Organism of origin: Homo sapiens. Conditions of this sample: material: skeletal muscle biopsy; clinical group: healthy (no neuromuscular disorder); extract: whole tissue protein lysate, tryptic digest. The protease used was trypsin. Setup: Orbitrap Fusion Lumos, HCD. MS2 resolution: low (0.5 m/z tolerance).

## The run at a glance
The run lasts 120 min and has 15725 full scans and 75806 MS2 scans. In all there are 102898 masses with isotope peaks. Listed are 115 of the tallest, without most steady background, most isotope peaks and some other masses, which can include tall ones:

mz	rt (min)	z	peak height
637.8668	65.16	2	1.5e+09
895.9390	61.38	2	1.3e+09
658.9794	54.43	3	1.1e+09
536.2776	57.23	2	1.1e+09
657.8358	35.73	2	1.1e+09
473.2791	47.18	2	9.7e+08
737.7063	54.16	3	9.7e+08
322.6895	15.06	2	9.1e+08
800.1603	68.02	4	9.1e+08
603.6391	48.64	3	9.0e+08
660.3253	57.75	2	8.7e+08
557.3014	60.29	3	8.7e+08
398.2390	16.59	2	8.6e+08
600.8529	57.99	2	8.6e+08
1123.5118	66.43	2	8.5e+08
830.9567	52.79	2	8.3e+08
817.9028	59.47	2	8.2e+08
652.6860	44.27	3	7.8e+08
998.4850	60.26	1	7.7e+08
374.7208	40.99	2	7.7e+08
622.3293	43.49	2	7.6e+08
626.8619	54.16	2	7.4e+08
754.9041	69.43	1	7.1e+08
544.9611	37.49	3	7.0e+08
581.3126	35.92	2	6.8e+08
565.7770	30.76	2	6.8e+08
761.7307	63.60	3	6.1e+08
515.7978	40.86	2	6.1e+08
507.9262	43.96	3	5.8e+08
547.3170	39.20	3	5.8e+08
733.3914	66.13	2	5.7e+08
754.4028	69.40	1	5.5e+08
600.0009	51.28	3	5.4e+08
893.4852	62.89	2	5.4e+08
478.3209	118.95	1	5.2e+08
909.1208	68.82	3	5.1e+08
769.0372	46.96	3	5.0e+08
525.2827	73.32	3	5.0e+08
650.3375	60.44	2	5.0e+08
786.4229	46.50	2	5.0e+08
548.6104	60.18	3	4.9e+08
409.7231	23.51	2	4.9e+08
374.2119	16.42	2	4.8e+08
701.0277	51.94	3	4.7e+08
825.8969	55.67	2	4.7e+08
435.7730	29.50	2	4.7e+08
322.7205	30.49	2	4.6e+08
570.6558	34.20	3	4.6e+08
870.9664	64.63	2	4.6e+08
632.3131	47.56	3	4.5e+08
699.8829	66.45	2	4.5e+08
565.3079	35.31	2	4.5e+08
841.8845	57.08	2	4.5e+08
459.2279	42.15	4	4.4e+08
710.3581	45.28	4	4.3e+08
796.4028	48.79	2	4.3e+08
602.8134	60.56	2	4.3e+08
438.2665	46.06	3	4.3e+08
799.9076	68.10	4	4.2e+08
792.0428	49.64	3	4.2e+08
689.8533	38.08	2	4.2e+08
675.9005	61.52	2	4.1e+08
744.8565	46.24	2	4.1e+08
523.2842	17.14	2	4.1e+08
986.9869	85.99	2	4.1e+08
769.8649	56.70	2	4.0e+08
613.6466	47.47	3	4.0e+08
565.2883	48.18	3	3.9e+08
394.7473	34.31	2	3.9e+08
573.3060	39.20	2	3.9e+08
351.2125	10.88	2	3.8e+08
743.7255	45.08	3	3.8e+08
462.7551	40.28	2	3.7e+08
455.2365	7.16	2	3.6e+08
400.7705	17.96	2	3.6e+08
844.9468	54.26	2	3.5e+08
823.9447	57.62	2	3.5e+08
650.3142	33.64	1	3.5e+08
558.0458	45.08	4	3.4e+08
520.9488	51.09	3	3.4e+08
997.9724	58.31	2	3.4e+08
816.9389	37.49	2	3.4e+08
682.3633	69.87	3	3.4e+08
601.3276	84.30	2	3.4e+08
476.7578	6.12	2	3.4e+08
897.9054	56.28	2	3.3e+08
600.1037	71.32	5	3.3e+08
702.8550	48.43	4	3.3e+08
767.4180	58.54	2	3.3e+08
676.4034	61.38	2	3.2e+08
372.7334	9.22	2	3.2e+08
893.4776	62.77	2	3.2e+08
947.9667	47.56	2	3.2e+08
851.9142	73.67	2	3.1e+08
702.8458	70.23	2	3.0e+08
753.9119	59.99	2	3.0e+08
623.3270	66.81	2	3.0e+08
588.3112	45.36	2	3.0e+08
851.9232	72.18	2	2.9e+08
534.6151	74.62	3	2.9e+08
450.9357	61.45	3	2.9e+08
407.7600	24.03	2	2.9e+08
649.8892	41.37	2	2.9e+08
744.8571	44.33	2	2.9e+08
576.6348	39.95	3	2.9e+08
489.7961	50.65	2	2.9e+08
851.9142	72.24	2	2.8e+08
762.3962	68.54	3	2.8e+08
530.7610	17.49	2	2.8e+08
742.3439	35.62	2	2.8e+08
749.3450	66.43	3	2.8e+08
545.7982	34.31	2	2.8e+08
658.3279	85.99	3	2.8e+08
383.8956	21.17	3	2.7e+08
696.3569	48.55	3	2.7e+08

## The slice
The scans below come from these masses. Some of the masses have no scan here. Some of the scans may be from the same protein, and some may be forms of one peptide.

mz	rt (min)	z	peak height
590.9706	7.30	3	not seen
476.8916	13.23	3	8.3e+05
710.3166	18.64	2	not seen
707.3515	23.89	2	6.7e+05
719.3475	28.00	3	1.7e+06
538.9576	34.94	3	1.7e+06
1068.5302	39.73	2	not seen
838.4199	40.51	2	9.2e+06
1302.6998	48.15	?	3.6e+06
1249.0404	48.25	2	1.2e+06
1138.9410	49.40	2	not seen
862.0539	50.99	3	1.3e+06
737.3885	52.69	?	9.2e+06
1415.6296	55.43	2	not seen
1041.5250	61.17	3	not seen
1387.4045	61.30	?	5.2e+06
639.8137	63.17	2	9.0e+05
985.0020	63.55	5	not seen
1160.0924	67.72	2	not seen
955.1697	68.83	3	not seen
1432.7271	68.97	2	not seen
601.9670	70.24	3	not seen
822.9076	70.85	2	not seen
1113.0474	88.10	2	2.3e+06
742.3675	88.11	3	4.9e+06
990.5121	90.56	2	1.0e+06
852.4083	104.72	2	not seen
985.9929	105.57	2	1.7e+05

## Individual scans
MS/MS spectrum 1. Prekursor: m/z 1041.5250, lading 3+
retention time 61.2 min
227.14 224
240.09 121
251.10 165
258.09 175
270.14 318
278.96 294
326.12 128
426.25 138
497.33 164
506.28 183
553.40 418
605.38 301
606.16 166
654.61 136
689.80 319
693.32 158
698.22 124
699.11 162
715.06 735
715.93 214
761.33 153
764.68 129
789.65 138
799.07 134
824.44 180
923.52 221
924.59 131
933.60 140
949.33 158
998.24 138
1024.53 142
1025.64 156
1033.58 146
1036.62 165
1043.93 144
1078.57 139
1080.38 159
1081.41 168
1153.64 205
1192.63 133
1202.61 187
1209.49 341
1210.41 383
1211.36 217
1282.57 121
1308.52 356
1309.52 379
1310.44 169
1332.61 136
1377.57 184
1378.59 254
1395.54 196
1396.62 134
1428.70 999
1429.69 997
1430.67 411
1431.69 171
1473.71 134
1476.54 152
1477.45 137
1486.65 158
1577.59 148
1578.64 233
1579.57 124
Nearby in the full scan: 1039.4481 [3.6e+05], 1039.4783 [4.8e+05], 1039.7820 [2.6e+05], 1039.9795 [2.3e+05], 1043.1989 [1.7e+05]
What it could be:
- MFFASHTEEEVSVTVPEVQKEIVTEEK - 0.90
Annotated peaks: 251.10 -> a2, 258.09 -> y2-H2O, 278.96 -> b2, 426.25 -> b3, 497.33 -> b4, 506.28 -> y4, 605.38 -> y5 or b10 2+, 693.32 -> a6, 698.22 -> b12 2+, 715.06 -> y12 2+, 764.68 -> y13 2+, 1080.38 -> b9, 1192.63 -> y21-H2O 2+, 1202.61 -> y10, 1209.49 -> b10, 1308.52 -> b11, 1309.52 -> b23 2+, 1377.57 -> b12-H2O, 1395.54 -> b12, 1396.62 -> b12 isotope, 1428.70 -> y12, 1429.69 -> y12 isotope

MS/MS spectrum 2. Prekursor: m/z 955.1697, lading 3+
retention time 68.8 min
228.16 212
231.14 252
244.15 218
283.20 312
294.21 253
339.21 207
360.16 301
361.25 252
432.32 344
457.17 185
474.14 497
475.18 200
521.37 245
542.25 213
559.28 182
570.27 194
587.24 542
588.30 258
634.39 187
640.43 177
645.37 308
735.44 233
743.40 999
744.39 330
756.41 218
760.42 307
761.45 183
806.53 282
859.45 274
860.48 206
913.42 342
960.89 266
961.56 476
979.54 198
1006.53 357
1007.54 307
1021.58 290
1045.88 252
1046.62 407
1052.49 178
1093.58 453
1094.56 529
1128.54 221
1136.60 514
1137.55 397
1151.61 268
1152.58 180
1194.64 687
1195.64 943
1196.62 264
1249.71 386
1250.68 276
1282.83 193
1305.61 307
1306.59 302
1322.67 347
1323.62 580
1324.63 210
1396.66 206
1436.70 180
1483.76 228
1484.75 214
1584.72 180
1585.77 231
What it could be:
- DGKPLKDSPNVQTSFLDNTATLNIFK - 0.99
Annotated peaks: 283.20 -> b3-H2O, 294.21 -> y2, 521.37 -> y4, 634.39 -> y5, 640.43 -> b12 2+, 735.44 -> y6, 806.53 -> y7, 1021.58 -> y9, 1052.49 -> b10, 1136.60 -> y10, 1137.55 -> y10 isotope, 1151.61 -> b11, 1152.58 -> b11 isotope, 1249.71 -> y11, 1250.68 -> y11 isotope, 1396.66 -> y12, 1483.76 -> y13, 1484.75 -> y13 isotope, 1584.72 -> y14

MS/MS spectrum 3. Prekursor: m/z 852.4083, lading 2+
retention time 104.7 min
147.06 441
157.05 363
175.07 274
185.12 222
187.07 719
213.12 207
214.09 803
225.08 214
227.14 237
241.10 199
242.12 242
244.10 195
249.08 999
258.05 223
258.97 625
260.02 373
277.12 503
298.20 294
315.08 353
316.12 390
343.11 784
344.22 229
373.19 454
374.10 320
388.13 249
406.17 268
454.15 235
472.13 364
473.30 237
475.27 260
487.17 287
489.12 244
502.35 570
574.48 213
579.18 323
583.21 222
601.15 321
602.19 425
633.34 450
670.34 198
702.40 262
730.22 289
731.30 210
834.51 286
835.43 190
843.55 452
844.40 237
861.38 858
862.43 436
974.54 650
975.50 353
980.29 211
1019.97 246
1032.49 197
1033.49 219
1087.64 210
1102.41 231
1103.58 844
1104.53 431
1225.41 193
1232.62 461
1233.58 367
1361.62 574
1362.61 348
What it could be:
- (fo)-GAGEEEEIDIMELLK - 0.85
- something unlisted - 0.15
Annotated peaks: 147.06 -> y1, 157.05 -> b2, 214.09 -> b3, 242.12 -> y2-H2O, 315.08 -> a4, 343.11 -> b4, 373.19 -> y3, 454.15 -> b5-H2O, 472.13 -> b5, 502.35 -> y4, 583.21 -> b6-H2O, 601.15 -> b6, 633.34 -> y5, 730.22 -> b7, 843.55 -> prec-H2O 2+, 861.38 -> y7, 862.43 -> y7 isotope, 974.54 -> y8, 975.50 -> y8 isotope, 1103.58 -> y9, 1104.53 -> y9 isotope, 1232.62 -> y10, 1233.58 -> y10 isotope, 1361.62 -> y11, 1362.61 -> y11 isotope

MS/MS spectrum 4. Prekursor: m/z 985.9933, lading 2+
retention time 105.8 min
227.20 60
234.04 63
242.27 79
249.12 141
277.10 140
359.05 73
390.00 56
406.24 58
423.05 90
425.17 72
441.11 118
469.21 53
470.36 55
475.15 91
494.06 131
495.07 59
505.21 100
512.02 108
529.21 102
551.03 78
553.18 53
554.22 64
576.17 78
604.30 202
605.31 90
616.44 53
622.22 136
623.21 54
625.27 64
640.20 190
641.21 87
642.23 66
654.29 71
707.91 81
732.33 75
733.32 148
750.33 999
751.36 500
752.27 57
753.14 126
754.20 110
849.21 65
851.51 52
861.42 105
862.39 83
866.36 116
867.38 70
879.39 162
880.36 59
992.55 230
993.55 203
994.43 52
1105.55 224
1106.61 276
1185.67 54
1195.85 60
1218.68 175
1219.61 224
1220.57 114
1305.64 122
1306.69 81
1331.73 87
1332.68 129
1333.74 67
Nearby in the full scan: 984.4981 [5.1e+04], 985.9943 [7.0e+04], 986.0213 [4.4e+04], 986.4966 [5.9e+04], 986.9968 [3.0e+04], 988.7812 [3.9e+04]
What it could be:
- DSC(triox)SAQILILEPPYFVK - 0.85
- something unlisted - 0.15
Annotated peaks: 423.05 -> b4-H2O, 441.11 -> b4, 494.06 -> b5-H2O, 495.07 -> b5-H2O isotope, 512.02 -> b5, 553.18 -> y9 2+, 622.22 -> b6-H2O, 640.20 -> b6, 641.21 -> b6 isotope, 732.33 -> y6-H2O, 733.32 -> y6-NH3, 750.33 -> y6, 751.36 -> y6 isotope, 753.14 -> b7, 849.21 -> b8-NH3, 861.42 -> y7-H2O, 866.36 -> b8, 867.38 -> b8 isotope, 879.39 -> y7, 880.36 -> y7 isotope, 992.55 -> y8, 1105.55 -> y9, 1218.68 -> y10, 1331.73 -> y11

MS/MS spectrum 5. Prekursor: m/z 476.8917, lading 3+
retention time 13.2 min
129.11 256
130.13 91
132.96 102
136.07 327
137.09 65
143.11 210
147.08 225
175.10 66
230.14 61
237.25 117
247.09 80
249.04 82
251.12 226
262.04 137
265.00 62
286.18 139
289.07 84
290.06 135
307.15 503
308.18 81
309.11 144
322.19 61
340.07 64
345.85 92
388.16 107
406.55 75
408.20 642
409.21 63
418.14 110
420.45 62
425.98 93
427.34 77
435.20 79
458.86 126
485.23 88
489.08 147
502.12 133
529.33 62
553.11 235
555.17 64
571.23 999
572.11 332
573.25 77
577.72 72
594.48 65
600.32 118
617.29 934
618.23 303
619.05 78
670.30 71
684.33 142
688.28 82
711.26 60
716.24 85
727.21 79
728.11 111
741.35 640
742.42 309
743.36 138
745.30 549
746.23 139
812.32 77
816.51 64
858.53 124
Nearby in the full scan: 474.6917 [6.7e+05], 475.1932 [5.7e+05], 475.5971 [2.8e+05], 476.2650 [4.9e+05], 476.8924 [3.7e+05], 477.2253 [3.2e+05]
What it could be:
- KAGMNDAGLYTC(cam)K - 0.99
Annotated peaks: 129.11 -> y1-H2O or b3 2+, 136.07 -> Imm-Y, 147.08 -> y1, 286.18 -> y4 2+, 307.15 -> y2, 309.11 -> b6 2+, 388.16 -> b4, 408.20 -> y3, 409.21 -> y3 isotope, 485.23 -> b5-NH3, 502.12 -> b5 or b10-H2O 2+, 571.23 -> y4, 572.11 -> y4 isotope, 577.72 -> y10-H2O 2+, 617.29 -> b6, 618.23 -> b6 isotope, 670.30 -> b7-H2O, 684.33 -> y5, 688.28 -> b7, 741.35 -> y6, 742.42 -> y6 isotope, 745.30 -> b8, 746.23 -> b8 isotope, 812.32 -> y7, 858.53 -> b9

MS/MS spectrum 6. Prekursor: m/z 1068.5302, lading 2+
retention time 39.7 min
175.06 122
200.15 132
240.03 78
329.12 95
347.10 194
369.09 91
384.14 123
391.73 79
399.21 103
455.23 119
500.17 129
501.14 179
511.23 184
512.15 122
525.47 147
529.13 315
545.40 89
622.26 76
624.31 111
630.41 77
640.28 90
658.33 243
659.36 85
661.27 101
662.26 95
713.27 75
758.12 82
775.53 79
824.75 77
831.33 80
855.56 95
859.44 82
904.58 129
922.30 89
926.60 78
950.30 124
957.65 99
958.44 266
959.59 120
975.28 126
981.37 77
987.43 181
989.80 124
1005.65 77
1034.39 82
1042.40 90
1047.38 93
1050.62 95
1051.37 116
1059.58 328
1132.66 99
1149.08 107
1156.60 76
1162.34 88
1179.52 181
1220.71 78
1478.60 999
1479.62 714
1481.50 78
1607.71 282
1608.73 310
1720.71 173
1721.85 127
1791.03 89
What it could be:
- GTEKLEPSDKFEISIDGDR - 0.99
Annotated peaks: 175.06 -> y1, 329.12 -> y3-H2O, 347.10 -> y3, 399.21 -> b4-NH3, 501.14 -> a5, 511.23 -> b5-H2O, 529.13 -> b5, 630.41 -> a6, 640.28 -> b6-H2O, 658.33 -> b6, 659.36 -> b6 isotope, 775.53 -> y7, 904.58 -> y8, 981.37 -> b18 2+, 989.80 -> y17 2+, 1034.39 -> y9-NH3, 1051.37 -> y9, 1059.58 -> prec-H2O 2+, 1179.52 -> y10, 1478.60 -> y13, 1479.62 -> y13 isotope, 1607.71 -> y14, 1608.73 -> y14 isotope, 1720.71 -> y15, 1721.85 -> y15 isotope

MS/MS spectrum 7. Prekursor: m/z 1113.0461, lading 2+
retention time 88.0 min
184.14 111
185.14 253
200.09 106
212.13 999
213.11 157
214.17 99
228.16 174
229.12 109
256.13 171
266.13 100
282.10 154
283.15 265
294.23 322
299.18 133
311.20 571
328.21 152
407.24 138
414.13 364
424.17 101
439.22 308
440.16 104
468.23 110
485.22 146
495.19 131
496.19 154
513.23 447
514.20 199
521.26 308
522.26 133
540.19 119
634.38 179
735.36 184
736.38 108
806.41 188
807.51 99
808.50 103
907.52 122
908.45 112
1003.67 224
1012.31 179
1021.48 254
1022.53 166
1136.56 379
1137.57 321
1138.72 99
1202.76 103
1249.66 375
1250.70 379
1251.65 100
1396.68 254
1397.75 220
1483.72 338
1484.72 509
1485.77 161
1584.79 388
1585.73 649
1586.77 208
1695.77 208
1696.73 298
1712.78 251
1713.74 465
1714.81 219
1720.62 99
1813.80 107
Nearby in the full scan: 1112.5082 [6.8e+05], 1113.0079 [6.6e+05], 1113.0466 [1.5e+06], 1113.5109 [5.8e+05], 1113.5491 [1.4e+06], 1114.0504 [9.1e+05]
Compared with scan 2, the neutral mass is about 638.41 Da lighter. Shared peaks include that scan's y6, y7, y9, y10, y11, y12, y13 and y14. Moved by the same mass: that scan's b10 to 414.13 (b4 here), b11 to 513.23 (b5 here).
What it could be:
- DSPNVQTSFLDNTATLNIFK - 0.90
Annotated peaks: 185.14 -> b2-H2O, 282.10 -> b3-H2O, 294.23 -> y2, 407.24 -> y3, 414.13 -> b4, 485.22 -> a5, 495.19 -> b5-H2O, 496.19 -> b5-NH3, 513.23 -> b5, 514.20 -> b5 isotope, 521.26 -> y4, 522.26 -> y4 isotope, 634.38 -> y5, 735.36 -> y6, 736.38 -> y6 isotope, 806.41 -> y7, 807.51 -> y7 isotope, 907.52 -> y8, 1012.31 -> y18 2+, 1021.48 -> y9, 1022.53 -> y9 isotope, 1136.56 -> y10, 1137.57 -> y10 isotope, 1249.66 -> y11, 1396.68 -> y12, 1397.75 -> y12 isotope, 1483.72 -> y13, 1584.79 -> y14, 1695.77 -> y15-NH3, 1712.78 -> y15

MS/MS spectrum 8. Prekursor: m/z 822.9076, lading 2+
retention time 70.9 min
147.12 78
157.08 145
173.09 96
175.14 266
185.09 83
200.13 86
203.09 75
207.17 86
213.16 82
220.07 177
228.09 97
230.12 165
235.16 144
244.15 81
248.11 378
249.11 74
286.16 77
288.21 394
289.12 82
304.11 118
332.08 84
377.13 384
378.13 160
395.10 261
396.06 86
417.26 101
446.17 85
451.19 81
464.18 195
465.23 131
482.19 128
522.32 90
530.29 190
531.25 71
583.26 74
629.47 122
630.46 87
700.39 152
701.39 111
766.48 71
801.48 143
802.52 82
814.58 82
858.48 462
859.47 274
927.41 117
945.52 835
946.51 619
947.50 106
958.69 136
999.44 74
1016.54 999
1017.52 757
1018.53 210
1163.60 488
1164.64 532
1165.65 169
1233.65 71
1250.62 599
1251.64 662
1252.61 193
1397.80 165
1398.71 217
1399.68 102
What it could be:
- C(cam)SFSFASGTAVLELR - 0.99
Annotated peaks: 157.08 -> y1-H2O, 175.14 -> y1, 220.07 -> a2, 230.12 -> b2-H2O, 248.11 -> b2, 288.21 -> y2, 377.13 -> b3-H2O, 395.10 -> b3, 396.06 -> b3 isotope, 417.26 -> y3, 464.18 -> b4-H2O, 482.19 -> b4, 530.29 -> y4, 531.25 -> y4 isotope, 629.47 -> y5, 700.39 -> y6, 801.48 -> y7, 802.52 -> y7 isotope, 858.48 -> y8, 859.47 -> y8 isotope, 927.41 -> b9-H2O, 945.52 -> y9, 946.51 -> y9 isotope, 1016.54 -> y10, 1017.52 -> y10 isotope, 1163.60 -> y11, 1233.65 -> y12-NH3, 1250.62 -> y12, 1397.80 -> y13

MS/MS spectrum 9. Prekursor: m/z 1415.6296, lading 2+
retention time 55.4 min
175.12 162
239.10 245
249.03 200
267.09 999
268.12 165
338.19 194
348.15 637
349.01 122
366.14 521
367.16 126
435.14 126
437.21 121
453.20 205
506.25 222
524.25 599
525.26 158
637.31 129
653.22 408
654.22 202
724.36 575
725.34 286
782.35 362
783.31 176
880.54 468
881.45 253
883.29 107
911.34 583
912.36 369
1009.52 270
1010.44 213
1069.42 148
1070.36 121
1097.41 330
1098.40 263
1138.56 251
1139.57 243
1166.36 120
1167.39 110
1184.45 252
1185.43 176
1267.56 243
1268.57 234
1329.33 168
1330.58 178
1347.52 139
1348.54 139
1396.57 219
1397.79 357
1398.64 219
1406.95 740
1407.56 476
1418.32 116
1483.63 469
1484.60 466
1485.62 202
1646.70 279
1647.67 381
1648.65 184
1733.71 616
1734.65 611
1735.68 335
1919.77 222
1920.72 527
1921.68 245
What it could be:
- HEVSAEEEWSYSEEEEGVSISVYR - 0.90
Annotated peaks: 175.12 -> y1, 239.10 -> a2, 249.03 -> b2-H2O, 267.09 -> b2, 338.19 -> y2 or a3, 348.15 -> b3-H2O, 366.14 -> b3, 367.16 -> b3 isotope, 435.14 -> b4-H2O, 437.21 -> y3, 453.20 -> b4, 506.25 -> b5-H2O or y4-H2O, 524.25 -> y4 or b5, 637.31 -> y5, 653.22 -> b6, 654.22 -> b6 isotope, 724.36 -> y6, 725.34 -> y6 isotope, 782.35 -> b7, 783.31 -> b7 isotope, 880.54 -> y8, 881.45 -> y8 isotope, 883.29 -> a8, 911.34 -> b8, 912.36 -> b8 isotope, 1009.52 -> y9, 1010.44 -> y9 isotope, 1069.42 -> a9, 1097.41 -> b9, 1098.40 -> b9 isotope, 1138.56 -> y10, 1166.36 -> b10-H2O, 1167.39 -> b10-H2O isotope, 1184.45 -> b10, 1185.43 -> b10 isotope, 1267.56 -> y11, 1268.57 -> y11 isotope, 1347.52 -> b11, 1348.54 -> b11 isotope, 1396.57 -> y12, 1406.95 -> prec-H2O 2+, 1407.56 -> prec-NH3 2+, 1483.63 -> y13, 1484.60 -> y13 isotope, 1646.70 -> y14, 1733.71 -> y15, 1734.65 -> y15 isotope, 1919.77 -> y16

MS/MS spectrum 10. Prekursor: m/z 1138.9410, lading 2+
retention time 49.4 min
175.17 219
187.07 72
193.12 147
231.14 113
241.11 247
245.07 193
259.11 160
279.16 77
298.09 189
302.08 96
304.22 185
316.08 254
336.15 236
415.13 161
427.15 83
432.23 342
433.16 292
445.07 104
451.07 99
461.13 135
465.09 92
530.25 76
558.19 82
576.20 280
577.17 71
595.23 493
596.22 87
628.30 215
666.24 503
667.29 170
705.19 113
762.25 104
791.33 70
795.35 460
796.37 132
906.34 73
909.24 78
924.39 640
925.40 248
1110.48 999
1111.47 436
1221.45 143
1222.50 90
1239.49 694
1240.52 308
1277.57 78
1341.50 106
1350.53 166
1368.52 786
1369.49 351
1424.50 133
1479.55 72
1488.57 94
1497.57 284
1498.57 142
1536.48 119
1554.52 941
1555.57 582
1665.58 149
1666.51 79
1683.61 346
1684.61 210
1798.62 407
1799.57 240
What it could be:
- EEGYDEGEEEWEEAYQER - 0.99
Annotated peaks: 175.17 -> y1, 231.14 -> a2, 241.11 -> b2-H2O, 259.11 -> b2, 298.09 -> b3-H2O, 304.22 -> y2, 316.08 -> b3, 415.13 -> y3-NH3, 432.23 -> y3, 451.07 -> a4, 461.13 -> b4-H2O, 576.20 -> b5-H2O, 595.23 -> y4, 596.22 -> y4 isotope, 666.24 -> y5, 667.29 -> y5 isotope, 705.19 -> b6-H2O, 762.25 -> b7-H2O, 795.35 -> y6, 796.37 -> y6 isotope, 906.34 -> y7-H2O, 909.24 -> b8, 924.39 -> y7, 925.40 -> y7 isotope, 1110.48 -> y8, 1111.47 -> y8 isotope, 1221.45 -> y9-H2O, 1239.49 -> y9, 1240.52 -> y9 isotope, 1350.53 -> y10-H2O, 1368.52 -> y10, 1369.49 -> y10 isotope, 1479.55 -> y11-H2O, 1497.57 -> y11, 1498.57 -> y11 isotope, 1554.52 -> y12, 1555.57 -> y12 isotope, 1665.58 -> y13-H2O or b14-NH3, 1683.61 -> y13, 1684.61 -> y13 isotope, 1798.62 -> y14, 1799.57 -> y14 isotope

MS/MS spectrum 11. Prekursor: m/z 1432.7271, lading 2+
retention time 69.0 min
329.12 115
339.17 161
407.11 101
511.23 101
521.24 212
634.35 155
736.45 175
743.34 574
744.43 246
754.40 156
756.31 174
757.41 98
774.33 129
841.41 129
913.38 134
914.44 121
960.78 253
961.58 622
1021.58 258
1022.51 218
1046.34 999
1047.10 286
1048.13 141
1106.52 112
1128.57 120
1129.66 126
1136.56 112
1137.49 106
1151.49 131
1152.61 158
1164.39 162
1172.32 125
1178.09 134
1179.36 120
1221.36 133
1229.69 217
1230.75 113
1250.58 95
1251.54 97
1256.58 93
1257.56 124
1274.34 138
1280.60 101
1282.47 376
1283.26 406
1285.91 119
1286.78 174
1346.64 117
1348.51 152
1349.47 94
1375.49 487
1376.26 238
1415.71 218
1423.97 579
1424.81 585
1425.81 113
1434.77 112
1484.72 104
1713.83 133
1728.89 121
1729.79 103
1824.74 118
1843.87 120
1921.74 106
Compared with scan 2, the neutral mass is about 0.95 Da heavier. Recurring here: scan 2's b11, y4, y5, y9 and y10.
What it could be:
- DGKPLKDSPNVQ(deam)TSFLDNTATLNIFK - 0.65
- DGKPLKDSPNVQTSFLDN(deam)TATLNIFK - 0.10
- something unlisted - 0.25
The doubt is over which residue is modified.
Annotated peaks for the first candidate: 407.11 -> y3, 511.23 -> b5, 521.24 -> y4, 634.35 -> y5, 736.45 -> b7-H2O, 754.40 -> b7, 841.41 -> b8, 1021.58 -> y9, 1136.56 -> y10, 1151.49 -> b11, 1229.69 -> b23 2+, 1280.60 -> b12, 1282.47 -> y23 2+, 1346.64 -> y24 2+, 1375.49 -> y25 2+, 1423.97 -> prec-H2O 2+, 1713.83 -> y15, 1728.89 -> b16, 1729.79 -> b16 isotope, 1843.87 -> b17

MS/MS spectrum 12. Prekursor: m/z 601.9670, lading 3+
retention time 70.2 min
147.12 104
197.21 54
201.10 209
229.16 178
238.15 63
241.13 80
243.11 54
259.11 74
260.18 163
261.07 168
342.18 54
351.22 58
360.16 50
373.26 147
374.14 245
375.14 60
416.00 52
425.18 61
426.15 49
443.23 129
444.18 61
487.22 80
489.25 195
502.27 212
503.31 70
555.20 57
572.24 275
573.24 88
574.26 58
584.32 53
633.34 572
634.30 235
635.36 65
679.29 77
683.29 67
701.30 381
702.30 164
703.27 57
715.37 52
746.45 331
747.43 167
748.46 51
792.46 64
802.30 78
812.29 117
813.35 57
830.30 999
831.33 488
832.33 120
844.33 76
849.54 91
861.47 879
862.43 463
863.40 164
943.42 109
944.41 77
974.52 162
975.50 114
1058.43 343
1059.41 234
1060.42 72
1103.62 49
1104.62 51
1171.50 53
Relative to scan 3, the neutral mass is about 100.08 Da heavier. The peaks in common include that scan's y1, y3, y4, y5, y7, y8 and y9. Shifted by that mass: scan 3's b4 to 443.23 (b5 here), b5 to 572.24 (b6 here), b6 to 701.30 (b7 here), b7 to 830.30 (b8 here).
What it could be:
- KGAGEEEEIDIMELLK - 0.90
Annotated peaks: 147.12 -> y1, 229.16 -> a3, 243.11 -> y2-NH3, 260.18 -> y2, 351.22 -> b7 2+, 373.26 -> y3, 425.18 -> b5-H2O, 443.23 -> b5, 502.27 -> y4, 503.31 -> y4 isotope, 555.20 -> b6-NH3, 572.24 -> b6, 573.24 -> b6 isotope, 633.34 -> y5, 634.30 -> y5 isotope, 683.29 -> b7-H2O, 701.30 -> b7, 702.30 -> b7 isotope, 746.45 -> y6, 747.43 -> y6 isotope, 812.29 -> b8-H2O, 830.30 -> b8, 831.33 -> b8 isotope, 844.33 -> y7-NH3, 861.47 -> y7, 862.43 -> y7 isotope, 943.42 -> b9, 944.41 -> b9 isotope, 974.52 -> y8, 975.50 -> y8 isotope, 1058.43 -> b10, 1059.41 -> b10 isotope, 1103.62 -> y9, 1171.50 -> b11

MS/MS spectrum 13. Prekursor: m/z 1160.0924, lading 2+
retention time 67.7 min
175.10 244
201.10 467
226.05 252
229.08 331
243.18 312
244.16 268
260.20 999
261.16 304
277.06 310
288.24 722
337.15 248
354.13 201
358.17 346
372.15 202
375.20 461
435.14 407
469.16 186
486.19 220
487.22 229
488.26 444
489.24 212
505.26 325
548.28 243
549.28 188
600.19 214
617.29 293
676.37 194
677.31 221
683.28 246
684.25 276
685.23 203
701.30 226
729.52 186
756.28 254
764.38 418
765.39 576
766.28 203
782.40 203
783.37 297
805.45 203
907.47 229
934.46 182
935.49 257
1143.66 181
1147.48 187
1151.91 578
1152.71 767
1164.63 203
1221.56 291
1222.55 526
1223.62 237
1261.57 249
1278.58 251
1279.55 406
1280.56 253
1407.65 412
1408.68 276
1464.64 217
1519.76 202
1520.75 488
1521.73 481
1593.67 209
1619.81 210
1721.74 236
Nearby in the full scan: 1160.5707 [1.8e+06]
What it could be:
- DIENQTVLKDNDAVFEIDIK - 0.99
Annotated peaks: 201.10 -> a2, 229.08 -> b2, 243.18 -> y2-NH3, 260.20 -> y2, 358.17 -> b3, 375.20 -> y3, 488.26 -> y4, 600.19 -> b5, 617.29 -> y5, 683.28 -> b6-H2O, 684.25 -> b6-NH3, 701.30 -> b6, 764.38 -> y6, 782.40 -> b7-H2O, 783.37 -> b7-NH3, 934.46 -> y8, 1151.91 -> prec-NH3 2+, 1261.57 -> y11-NH3, 1278.58 -> y11, 1519.76 -> y13

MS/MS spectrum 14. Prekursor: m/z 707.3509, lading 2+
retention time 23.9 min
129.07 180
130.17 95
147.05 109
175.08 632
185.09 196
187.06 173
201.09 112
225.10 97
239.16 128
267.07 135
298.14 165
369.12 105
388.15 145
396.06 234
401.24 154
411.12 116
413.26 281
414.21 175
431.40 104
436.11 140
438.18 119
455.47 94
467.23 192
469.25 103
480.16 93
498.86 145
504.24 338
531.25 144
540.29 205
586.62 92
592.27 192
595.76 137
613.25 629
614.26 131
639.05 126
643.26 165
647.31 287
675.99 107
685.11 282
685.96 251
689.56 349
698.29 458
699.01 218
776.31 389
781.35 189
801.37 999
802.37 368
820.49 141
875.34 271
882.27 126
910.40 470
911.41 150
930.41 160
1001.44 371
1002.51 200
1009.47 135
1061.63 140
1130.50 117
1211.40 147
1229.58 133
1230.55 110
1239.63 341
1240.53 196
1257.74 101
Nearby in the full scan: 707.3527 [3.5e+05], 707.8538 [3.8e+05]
What it could be:
- (fo)-RVEAEPAEVTER - 0.85
- something unlisted - 0.15
Annotated peaks: 175.08 -> y1, 185.09 -> b1, 267.07 -> b2-NH3, 388.15 -> y3-NH3, 396.06 -> b3-NH3, 401.24 -> y7 2+, 413.26 -> b3, 467.23 -> b4-NH3, 504.24 -> y4, 613.25 -> b5, 614.26 -> b5 isotope, 698.29 -> prec-H2O 2+, 781.35 -> b7, 801.37 -> y7, 802.37 -> y7 isotope, 910.40 -> b8, 911.41 -> b8 isotope, 930.41 -> y8, 1001.44 -> y9, 1002.51 -> y9 isotope, 1009.47 -> b9, 1130.50 -> y10, 1229.58 -> y11, 1230.55 -> y11 isotope, 1239.63 -> b11, 1240.53 -> b11 isotope

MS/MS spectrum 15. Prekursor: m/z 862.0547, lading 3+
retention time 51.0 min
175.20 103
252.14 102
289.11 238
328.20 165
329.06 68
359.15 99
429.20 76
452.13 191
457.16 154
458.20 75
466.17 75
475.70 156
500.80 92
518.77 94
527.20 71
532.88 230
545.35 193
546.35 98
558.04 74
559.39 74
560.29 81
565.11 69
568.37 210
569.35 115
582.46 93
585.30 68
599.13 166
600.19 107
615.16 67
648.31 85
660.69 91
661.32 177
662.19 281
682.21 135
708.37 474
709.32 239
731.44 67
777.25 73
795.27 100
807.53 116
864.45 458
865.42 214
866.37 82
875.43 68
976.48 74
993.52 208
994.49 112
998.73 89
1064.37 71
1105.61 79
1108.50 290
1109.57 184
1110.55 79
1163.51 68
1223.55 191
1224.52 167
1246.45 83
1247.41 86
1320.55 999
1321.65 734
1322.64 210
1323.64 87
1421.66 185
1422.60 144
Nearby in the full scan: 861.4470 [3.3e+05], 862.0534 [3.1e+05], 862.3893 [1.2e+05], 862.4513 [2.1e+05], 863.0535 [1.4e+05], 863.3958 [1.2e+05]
What it could be:
- C(triox)HYM(ox)TIHNVTPDDEGVYSVIAR - 0.85
- something unlisted - 0.15
Annotated peaks: 175.20 -> y1, 289.11 -> b2, 359.15 -> y3, 452.13 -> b3, 475.70 -> b7 2+, 532.88 -> b8 2+, 545.35 -> y5, 582.46 -> b9 2+, 599.13 -> b4, 661.32 -> y12 2+, 682.21 -> b5-H2O, 708.37 -> y6, 709.32 -> y6 isotope, 795.27 -> b6-H2O, 807.53 -> y7, 864.45 -> y8, 865.42 -> y8 isotope, 976.48 -> y9-NH3, 993.52 -> y9, 994.49 -> y9 isotope, 1064.37 -> b8, 1108.50 -> y10, 1109.57 -> y10 isotope, 1163.51 -> b9, 1223.55 -> y11, 1224.52 -> y11 isotope, 1246.45 -> b10-H2O, 1247.41 -> b10-NH3, 1320.55 -> y12, 1321.65 -> y12 isotope, 1421.66 -> y13, 1422.60 -> y13 isotope

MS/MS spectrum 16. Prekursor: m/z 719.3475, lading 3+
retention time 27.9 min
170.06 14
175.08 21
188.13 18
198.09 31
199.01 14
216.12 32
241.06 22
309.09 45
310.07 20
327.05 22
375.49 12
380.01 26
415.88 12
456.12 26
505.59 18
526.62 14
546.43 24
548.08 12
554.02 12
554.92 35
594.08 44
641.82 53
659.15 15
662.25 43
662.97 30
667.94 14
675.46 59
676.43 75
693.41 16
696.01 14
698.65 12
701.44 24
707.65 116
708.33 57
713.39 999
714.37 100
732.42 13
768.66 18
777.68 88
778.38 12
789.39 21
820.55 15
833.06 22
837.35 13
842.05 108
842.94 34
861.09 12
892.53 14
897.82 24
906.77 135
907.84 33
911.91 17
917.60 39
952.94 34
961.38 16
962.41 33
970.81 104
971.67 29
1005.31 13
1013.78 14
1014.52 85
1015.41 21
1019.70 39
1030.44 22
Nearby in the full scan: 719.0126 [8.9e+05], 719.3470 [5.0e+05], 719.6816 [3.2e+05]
What it could be:
- QSQEEETHRLEIEEIER as its M+1 isotope - 0.85
- something unlisted - 0.15
Annotated peaks: 175.08 -> y1, 198.09 -> b2-H2O, 216.12 -> b2, 546.43 -> y4, 594.08 -> y9 2+, 675.46 -> y5, 777.68 -> y12 2+, 842.05 -> y13 2+, 906.77 -> y14 2+, 917.60 -> y7, 970.81 -> y15 2+

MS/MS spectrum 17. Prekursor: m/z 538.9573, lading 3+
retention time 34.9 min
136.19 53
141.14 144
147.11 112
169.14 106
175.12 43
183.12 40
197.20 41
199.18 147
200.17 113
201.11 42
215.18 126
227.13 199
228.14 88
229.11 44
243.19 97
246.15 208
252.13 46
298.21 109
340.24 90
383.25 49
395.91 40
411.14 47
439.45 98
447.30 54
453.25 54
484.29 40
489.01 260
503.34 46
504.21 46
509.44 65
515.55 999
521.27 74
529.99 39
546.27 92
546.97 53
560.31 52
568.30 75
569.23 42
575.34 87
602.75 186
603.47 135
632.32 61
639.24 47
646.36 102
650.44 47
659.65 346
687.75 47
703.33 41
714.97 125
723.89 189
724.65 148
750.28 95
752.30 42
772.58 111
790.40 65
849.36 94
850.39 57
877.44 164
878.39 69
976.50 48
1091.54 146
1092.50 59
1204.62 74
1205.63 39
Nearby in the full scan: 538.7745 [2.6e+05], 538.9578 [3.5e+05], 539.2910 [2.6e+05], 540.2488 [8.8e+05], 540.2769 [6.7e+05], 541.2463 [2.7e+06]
What it could be:
- APEIIDVSSKAEEVK - 0.99
Annotated peaks: 141.14 -> a2, 147.11 -> y1, 169.14 -> b2, 246.15 -> y2, 298.21 -> b3, 383.25 -> a4, 395.91 -> y7 2+, 411.14 -> b4, 439.45 -> y8 2+, 489.01 -> y9 2+, 515.55 -> y14 3+, 546.27 -> y10 2+, 575.34 -> y5, 602.75 -> y11 2+, 639.24 -> b6, 650.44 -> y12-H2O 2+, 659.65 -> y12 2+, 703.33 -> y6, 714.97 -> y13-H2O 2+, 723.89 -> y13 2+, 772.58 -> y14 2+, 790.40 -> y7, 877.44 -> y8, 878.39 -> y8 isotope, 976.50 -> y9, 1091.54 -> y10, 1092.50 -> y10 isotope, 1204.62 -> y11, 1205.63 -> y11 isotope

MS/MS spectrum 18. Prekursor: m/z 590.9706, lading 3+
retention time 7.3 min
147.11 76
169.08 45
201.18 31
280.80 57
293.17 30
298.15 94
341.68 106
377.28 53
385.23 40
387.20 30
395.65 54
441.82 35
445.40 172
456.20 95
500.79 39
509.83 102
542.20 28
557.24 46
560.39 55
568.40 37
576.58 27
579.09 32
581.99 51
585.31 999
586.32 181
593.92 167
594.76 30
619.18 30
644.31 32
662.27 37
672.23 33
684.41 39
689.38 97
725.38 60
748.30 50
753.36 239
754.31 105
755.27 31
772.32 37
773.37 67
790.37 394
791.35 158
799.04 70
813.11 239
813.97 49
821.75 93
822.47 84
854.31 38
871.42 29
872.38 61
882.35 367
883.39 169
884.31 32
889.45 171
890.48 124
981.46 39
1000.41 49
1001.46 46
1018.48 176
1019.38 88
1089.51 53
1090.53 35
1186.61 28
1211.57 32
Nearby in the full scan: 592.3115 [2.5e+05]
What it could be:
- RVEAEPAEVTERQEK - 0.99
Annotated peaks: 147.11 -> y1, 280.80 -> y4 2+, 293.17 -> b5 2+, 341.68 -> b6 2+, 377.28 -> b7 2+, 385.23 -> b3, 387.20 -> y3-NH3, 395.65 -> y6 2+, 441.82 -> b8 2+, 445.40 -> y7 2+, 456.20 -> b4, 509.83 -> y8 2+, 557.24 -> a5, 560.39 -> y4, 585.31 -> b5, 586.32 -> b5 isotope, 593.92 -> y10 2+, 684.41 -> b12 2+, 689.38 -> y5, 748.30 -> b13 2+, 753.36 -> b7, 754.31 -> b7 isotope, 772.32 -> y6-H2O, 773.37 -> y6-NH3, 790.37 -> y6, 791.35 -> y6 isotope, 813.11 -> b14 2+, 871.42 -> y7-H2O, 872.38 -> y7-NH3, 882.35 -> b8, 883.39 -> b8 isotope, 889.45 -> y7, 890.48 -> y7 isotope, 981.46 -> b9, 1018.48 -> y8, 1019.38 -> y8 isotope, 1089.51 -> y9, 1090.53 -> y9 isotope, 1186.61 -> y10, 1211.57 -> b11

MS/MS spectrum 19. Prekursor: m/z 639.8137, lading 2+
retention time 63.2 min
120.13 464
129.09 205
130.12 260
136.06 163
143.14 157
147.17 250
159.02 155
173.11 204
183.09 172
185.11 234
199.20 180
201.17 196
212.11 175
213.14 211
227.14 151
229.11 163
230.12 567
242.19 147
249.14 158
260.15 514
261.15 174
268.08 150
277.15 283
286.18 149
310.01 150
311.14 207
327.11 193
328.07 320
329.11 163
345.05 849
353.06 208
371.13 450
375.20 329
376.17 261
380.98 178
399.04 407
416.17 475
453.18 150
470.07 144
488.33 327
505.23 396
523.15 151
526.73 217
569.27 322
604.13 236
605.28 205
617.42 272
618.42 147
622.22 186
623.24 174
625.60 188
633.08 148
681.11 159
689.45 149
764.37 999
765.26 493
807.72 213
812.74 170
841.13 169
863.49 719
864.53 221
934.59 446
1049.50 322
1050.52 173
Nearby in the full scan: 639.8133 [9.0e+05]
Relative to scan 13, the neutral mass is about 1040.56 Da lighter. Recurring here: that scan's y2, y3, y4, y5, y6 and y8.
What it could be:
- DNDAVFEIDIK - 0.99
Annotated peaks: 120.13 -> Imm-F, 129.09 -> y1-H2O, 130.12 -> y1-NH3, 147.17 -> y1, 212.11 -> b2-H2O, 213.14 -> b2-NH3, 230.12 -> b2, 242.19 -> y2-H2O, 260.15 -> y2, 327.11 -> b3-H2O, 328.07 -> b3-NH3, 345.05 -> b3, 375.20 -> y3, 399.04 -> b4-NH3, 416.17 -> b4, 488.33 -> y4, 617.42 -> y5, 618.42 -> y5 isotope, 764.37 -> y6, 765.26 -> y6 isotope, 863.49 -> y7, 864.53 -> y7 isotope, 934.59 -> y8, 1049.50 -> y9, 1050.52 -> y9 isotope

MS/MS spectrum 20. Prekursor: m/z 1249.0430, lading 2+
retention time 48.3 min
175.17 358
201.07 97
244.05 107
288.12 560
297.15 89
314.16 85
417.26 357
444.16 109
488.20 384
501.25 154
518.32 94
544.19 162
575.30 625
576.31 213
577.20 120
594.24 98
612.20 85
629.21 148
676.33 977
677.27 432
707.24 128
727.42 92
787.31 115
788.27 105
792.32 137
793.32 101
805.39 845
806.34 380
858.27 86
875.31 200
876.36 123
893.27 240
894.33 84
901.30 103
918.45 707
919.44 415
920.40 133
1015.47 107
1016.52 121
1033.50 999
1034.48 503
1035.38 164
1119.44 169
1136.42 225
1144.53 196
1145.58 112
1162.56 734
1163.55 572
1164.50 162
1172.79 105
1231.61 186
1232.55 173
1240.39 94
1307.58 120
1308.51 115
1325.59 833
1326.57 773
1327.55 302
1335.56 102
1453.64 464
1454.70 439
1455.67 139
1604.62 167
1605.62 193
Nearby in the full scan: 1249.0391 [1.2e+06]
What it could be:
- AEDQGQYTC(triox)KYEDLETSAELR - 0.90
Annotated peaks: 175.17 -> y1, 201.07 -> b2, 288.12 -> a3 or y2, 417.26 -> y3, 444.16 -> b4, 488.20 -> y4, 501.25 -> b5, 575.30 -> y5, 576.31 -> y5 isotope, 612.20 -> b6-NH3, 629.21 -> b6, 676.33 -> y6, 677.27 -> y6 isotope, 727.42 -> y12 2+, 787.31 -> y7-H2O, 792.32 -> b7, 805.39 -> y7, 806.34 -> y7 isotope, 875.31 -> b8-H2O, 893.27 -> b8, 894.33 -> b8 isotope, 918.45 -> y8, 919.44 -> y8 isotope, 1015.47 -> y9-H2O, 1033.50 -> y9, 1034.48 -> y9 isotope, 1144.53 -> y10-H2O, 1145.58 -> y10-H2O isotope, 1162.56 -> y10, 1163.55 -> y10 isotope, 1307.58 -> y11-H2O, 1308.51 -> y11-H2O isotope, 1325.59 -> y11, 1326.57 -> y11 isotope, 1335.56 -> b11, 1453.64 -> y12, 1454.70 -> y12 isotope, 1604.62 -> y13, 1605.62 -> y13 isotope

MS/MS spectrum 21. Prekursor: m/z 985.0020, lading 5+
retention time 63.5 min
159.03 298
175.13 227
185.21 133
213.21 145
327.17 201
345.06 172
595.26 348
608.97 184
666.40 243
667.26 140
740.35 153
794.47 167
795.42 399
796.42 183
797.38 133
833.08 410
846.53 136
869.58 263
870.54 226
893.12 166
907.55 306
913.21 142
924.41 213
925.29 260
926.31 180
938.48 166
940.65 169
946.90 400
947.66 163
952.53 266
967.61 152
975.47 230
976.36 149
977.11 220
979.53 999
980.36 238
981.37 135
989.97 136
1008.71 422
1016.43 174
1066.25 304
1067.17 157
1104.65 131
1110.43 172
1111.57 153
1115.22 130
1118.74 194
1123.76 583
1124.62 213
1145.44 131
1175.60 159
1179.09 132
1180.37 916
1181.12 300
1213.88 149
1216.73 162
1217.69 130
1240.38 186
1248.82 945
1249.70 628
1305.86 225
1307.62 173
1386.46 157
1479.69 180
What it could be:
- KEVHEEWEEDFEEGQEYYEREEGYDEGEEEWEEAYQER as its M+3 isotope - 0.85
- KEVHEEWEEDFEEGQ(deam)EYYEREEGYDEGEEEWEEAYQER as its M+2 isotope - 0.05
Deamidation and a 13C precursor both add about 1 Da.
Annotated peaks for the first candidate: 159.03 -> Imm-W, 175.13 -> y1, 595.26 -> y4, 666.40 -> y5, 667.26 -> y5 isotope, 794.47 -> b12 2+, 795.42 -> y6, 796.42 -> y6 isotope, 924.41 -> y7, 938.48 -> b7, 967.61 -> b22 3+, 1110.43 -> y8, 1111.57 -> y8 isotope, 1179.09 -> b18 2+, 1386.46 -> b21 2+

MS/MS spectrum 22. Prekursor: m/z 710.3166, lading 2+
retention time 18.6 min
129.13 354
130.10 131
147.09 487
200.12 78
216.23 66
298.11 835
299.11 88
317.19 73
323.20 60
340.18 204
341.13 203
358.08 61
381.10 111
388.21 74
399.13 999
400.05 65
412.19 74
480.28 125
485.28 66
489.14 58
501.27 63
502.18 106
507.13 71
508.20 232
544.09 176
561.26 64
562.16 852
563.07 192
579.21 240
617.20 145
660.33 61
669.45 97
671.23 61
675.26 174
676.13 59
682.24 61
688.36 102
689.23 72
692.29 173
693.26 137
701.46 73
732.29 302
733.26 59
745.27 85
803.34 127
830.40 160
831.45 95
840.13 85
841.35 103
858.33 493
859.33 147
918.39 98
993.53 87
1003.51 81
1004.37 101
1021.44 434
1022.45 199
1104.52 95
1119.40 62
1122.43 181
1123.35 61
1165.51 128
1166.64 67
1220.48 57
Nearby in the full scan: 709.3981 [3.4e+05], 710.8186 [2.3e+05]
Compared with scan 5, the neutral mass is about 9.03 Da lighter. Shared peaks include scan 5's b4, b6, b7, b8, b9 and y1. Shifted by that mass: scan 5's y2 to 298.11, y3 to 399.13, y4 to 562.16, y5 to 675.26, y6 to 732.29.
What it could be:
- KAGMNDAGLYTC(triox)K - 0.90
Annotated peaks: 129.13 -> y1-H2O, 147.09 -> y1, 200.12 -> b2, 298.11 -> y2, 381.10 -> y3-H2O, 388.21 -> b4, 399.13 -> y3, 400.05 -> y3 isotope, 485.28 -> b5-NH3, 502.18 -> b5, 544.09 -> y4-H2O, 562.16 -> y4, 563.07 -> y4 isotope, 617.20 -> b6, 660.33 -> a7, 671.23 -> b7-NH3, 675.26 -> y5, 676.13 -> y5 isotope, 688.36 -> b7, 701.46 -> prec-H2O 2+, 732.29 -> y6, 733.26 -> y6 isotope, 745.27 -> b8, 803.34 -> y7, 830.40 -> a9, 841.35 -> b9-NH3, 858.33 -> b9, 859.33 -> b9 isotope, 918.39 -> y8, 1003.51 -> b10-H2O, 1004.37 -> b10-NH3, 1021.44 -> b10, 1022.45 -> b10 isotope, 1104.52 -> b11-H2O, 1122.43 -> b11, 1123.35 -> b11 isotope, 1220.48 -> y11

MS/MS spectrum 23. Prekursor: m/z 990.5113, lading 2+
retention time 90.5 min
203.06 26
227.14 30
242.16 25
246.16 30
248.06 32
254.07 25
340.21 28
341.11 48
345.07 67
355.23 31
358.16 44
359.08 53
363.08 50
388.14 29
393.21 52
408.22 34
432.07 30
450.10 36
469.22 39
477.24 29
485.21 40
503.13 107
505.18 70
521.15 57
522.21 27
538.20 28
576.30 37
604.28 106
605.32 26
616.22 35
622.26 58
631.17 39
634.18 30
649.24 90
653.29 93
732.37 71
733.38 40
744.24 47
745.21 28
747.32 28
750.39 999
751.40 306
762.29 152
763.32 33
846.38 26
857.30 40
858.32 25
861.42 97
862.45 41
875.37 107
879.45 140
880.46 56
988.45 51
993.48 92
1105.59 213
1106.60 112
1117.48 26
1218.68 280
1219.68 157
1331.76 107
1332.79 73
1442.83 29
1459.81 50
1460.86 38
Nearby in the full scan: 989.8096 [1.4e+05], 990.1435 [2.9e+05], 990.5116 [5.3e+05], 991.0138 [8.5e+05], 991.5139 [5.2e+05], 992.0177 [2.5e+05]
Compared with scan 4, the neutral mass is about 9.04 Da heavier. Shared peaks include scan 4's y6, y7, y9, y10 and y11. Shifted by that mass: scan 4's b4 to 450.10, b5 to 521.15, b6 to 649.24, b7 to 762.29, b8 to 875.37.
What it could be:
- DSC(cam)SAQILILEPPYFVK - 0.99
Annotated peaks: 203.06 -> b2, 246.16 -> y2, 345.07 -> b3-H2O, 363.08 -> b3, 393.21 -> y3, 432.07 -> b4-H2O, 450.10 -> b4, 503.13 -> b5-H2O, 521.15 -> b5, 538.20 -> y4-H2O, 631.17 -> b6-H2O, 649.24 -> b6, 653.29 -> y5, 732.37 -> y6-H2O, 744.24 -> b7-H2O, 750.39 -> y6, 751.40 -> y6 isotope, 762.29 -> b7, 763.32 -> b7 isotope, 857.30 -> b8-H2O, 861.42 -> y7-H2O, 875.37 -> b8, 879.45 -> y7, 880.46 -> y7 isotope, 988.45 -> b9, 1105.59 -> y9, 1106.60 -> y9 isotope, 1218.68 -> y10, 1219.68 -> y10 isotope, 1331.76 -> y11, 1332.79 -> y11 isotope, 1442.83 -> y12-NH3, 1459.81 -> y12, 1460.86 -> y12 isotope

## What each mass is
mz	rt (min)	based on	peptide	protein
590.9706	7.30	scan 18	RVEAEPAEVTERQEK	TTN
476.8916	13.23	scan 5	KAGMNDAGLYTC(cam)K	TTN
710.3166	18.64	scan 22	KAGMNDAGLYTC(triox)K	TTN
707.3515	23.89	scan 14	(fo)-RVEAEPAEVTER	TTN
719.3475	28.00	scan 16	QSQEEETHRLEIEEIER as its M+1 isotope	TTN
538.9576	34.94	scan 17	APEIIDVSSKAEEVK	TTN
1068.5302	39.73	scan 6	GTEKLEPSDKFEISIDGDR	TTN
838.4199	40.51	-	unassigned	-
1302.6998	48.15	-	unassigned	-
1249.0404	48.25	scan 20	AEDQGQYTC(triox)KYEDLETSAELR	TTN
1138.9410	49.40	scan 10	EEGYDEGEEEWEEAYQER	TTN
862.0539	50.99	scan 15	C(triox)HYM(ox)TIHNVTPDDEGVYSVIAR	TTN
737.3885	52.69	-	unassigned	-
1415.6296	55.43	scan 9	HEVSAEEEWSYSEEEEGVSISVYR	TTN
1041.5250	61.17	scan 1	MFFASHTEEEVSVTVPEVQKEIVTEEK	TTN
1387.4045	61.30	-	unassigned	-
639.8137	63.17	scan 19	DNDAVFEIDIK	TTN
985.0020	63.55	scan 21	KEVHEEWEEDFEEGQEYYEREEGYDEGEEEWEEAYQER as its M+3 isotope	TTN
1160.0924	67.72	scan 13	DIENQTVLKDNDAVFEIDIK	TTN
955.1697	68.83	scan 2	DGKPLKDSPNVQTSFLDNTATLNIFK	TTN
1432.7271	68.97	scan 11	DGKPLKDSPNVQ(deam)TSFLDNTATLNIFK (uncertain)	TTN, if the peptide is right
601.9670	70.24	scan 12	KGAGEEEEIDIMELLK	TTN
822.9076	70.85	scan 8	C(cam)SFSFASGTAVLELR	TTN
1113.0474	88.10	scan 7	DSPNVQTSFLDNTATLNIFK	TTN
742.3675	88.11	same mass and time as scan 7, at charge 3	DSPNVQTSFLDNTATLNIFK	TTN
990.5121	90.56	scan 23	DSC(cam)SAQILILEPPYFVK	TTN
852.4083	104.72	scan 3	(fo)-GAGEEEEIDIMELLK	TTN
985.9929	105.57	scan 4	DSC(triox)SAQILILEPPYFVK	TTN

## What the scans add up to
- Scans 1, 2, 3, 4, 5, 6, 7, 8, 9, 10, 12, 13, 14, 15, 16, 17, 18, 19, 20, 21, 22 and 23: 20 peptides of Titin (TTN, Q8WZ42). These scans cover residues 8876-8892, 9020-9045, 9238-9250, 9319-9333, 9496-9511, 9542-9558, 9588-9607, 9620-9638, 9735-9755, 9814-9835, 9951-9965, 10037-10074, 10174-10200, 10414-10437 and 10473-10487 of its 34350 residues. Scan 11 may belong here too.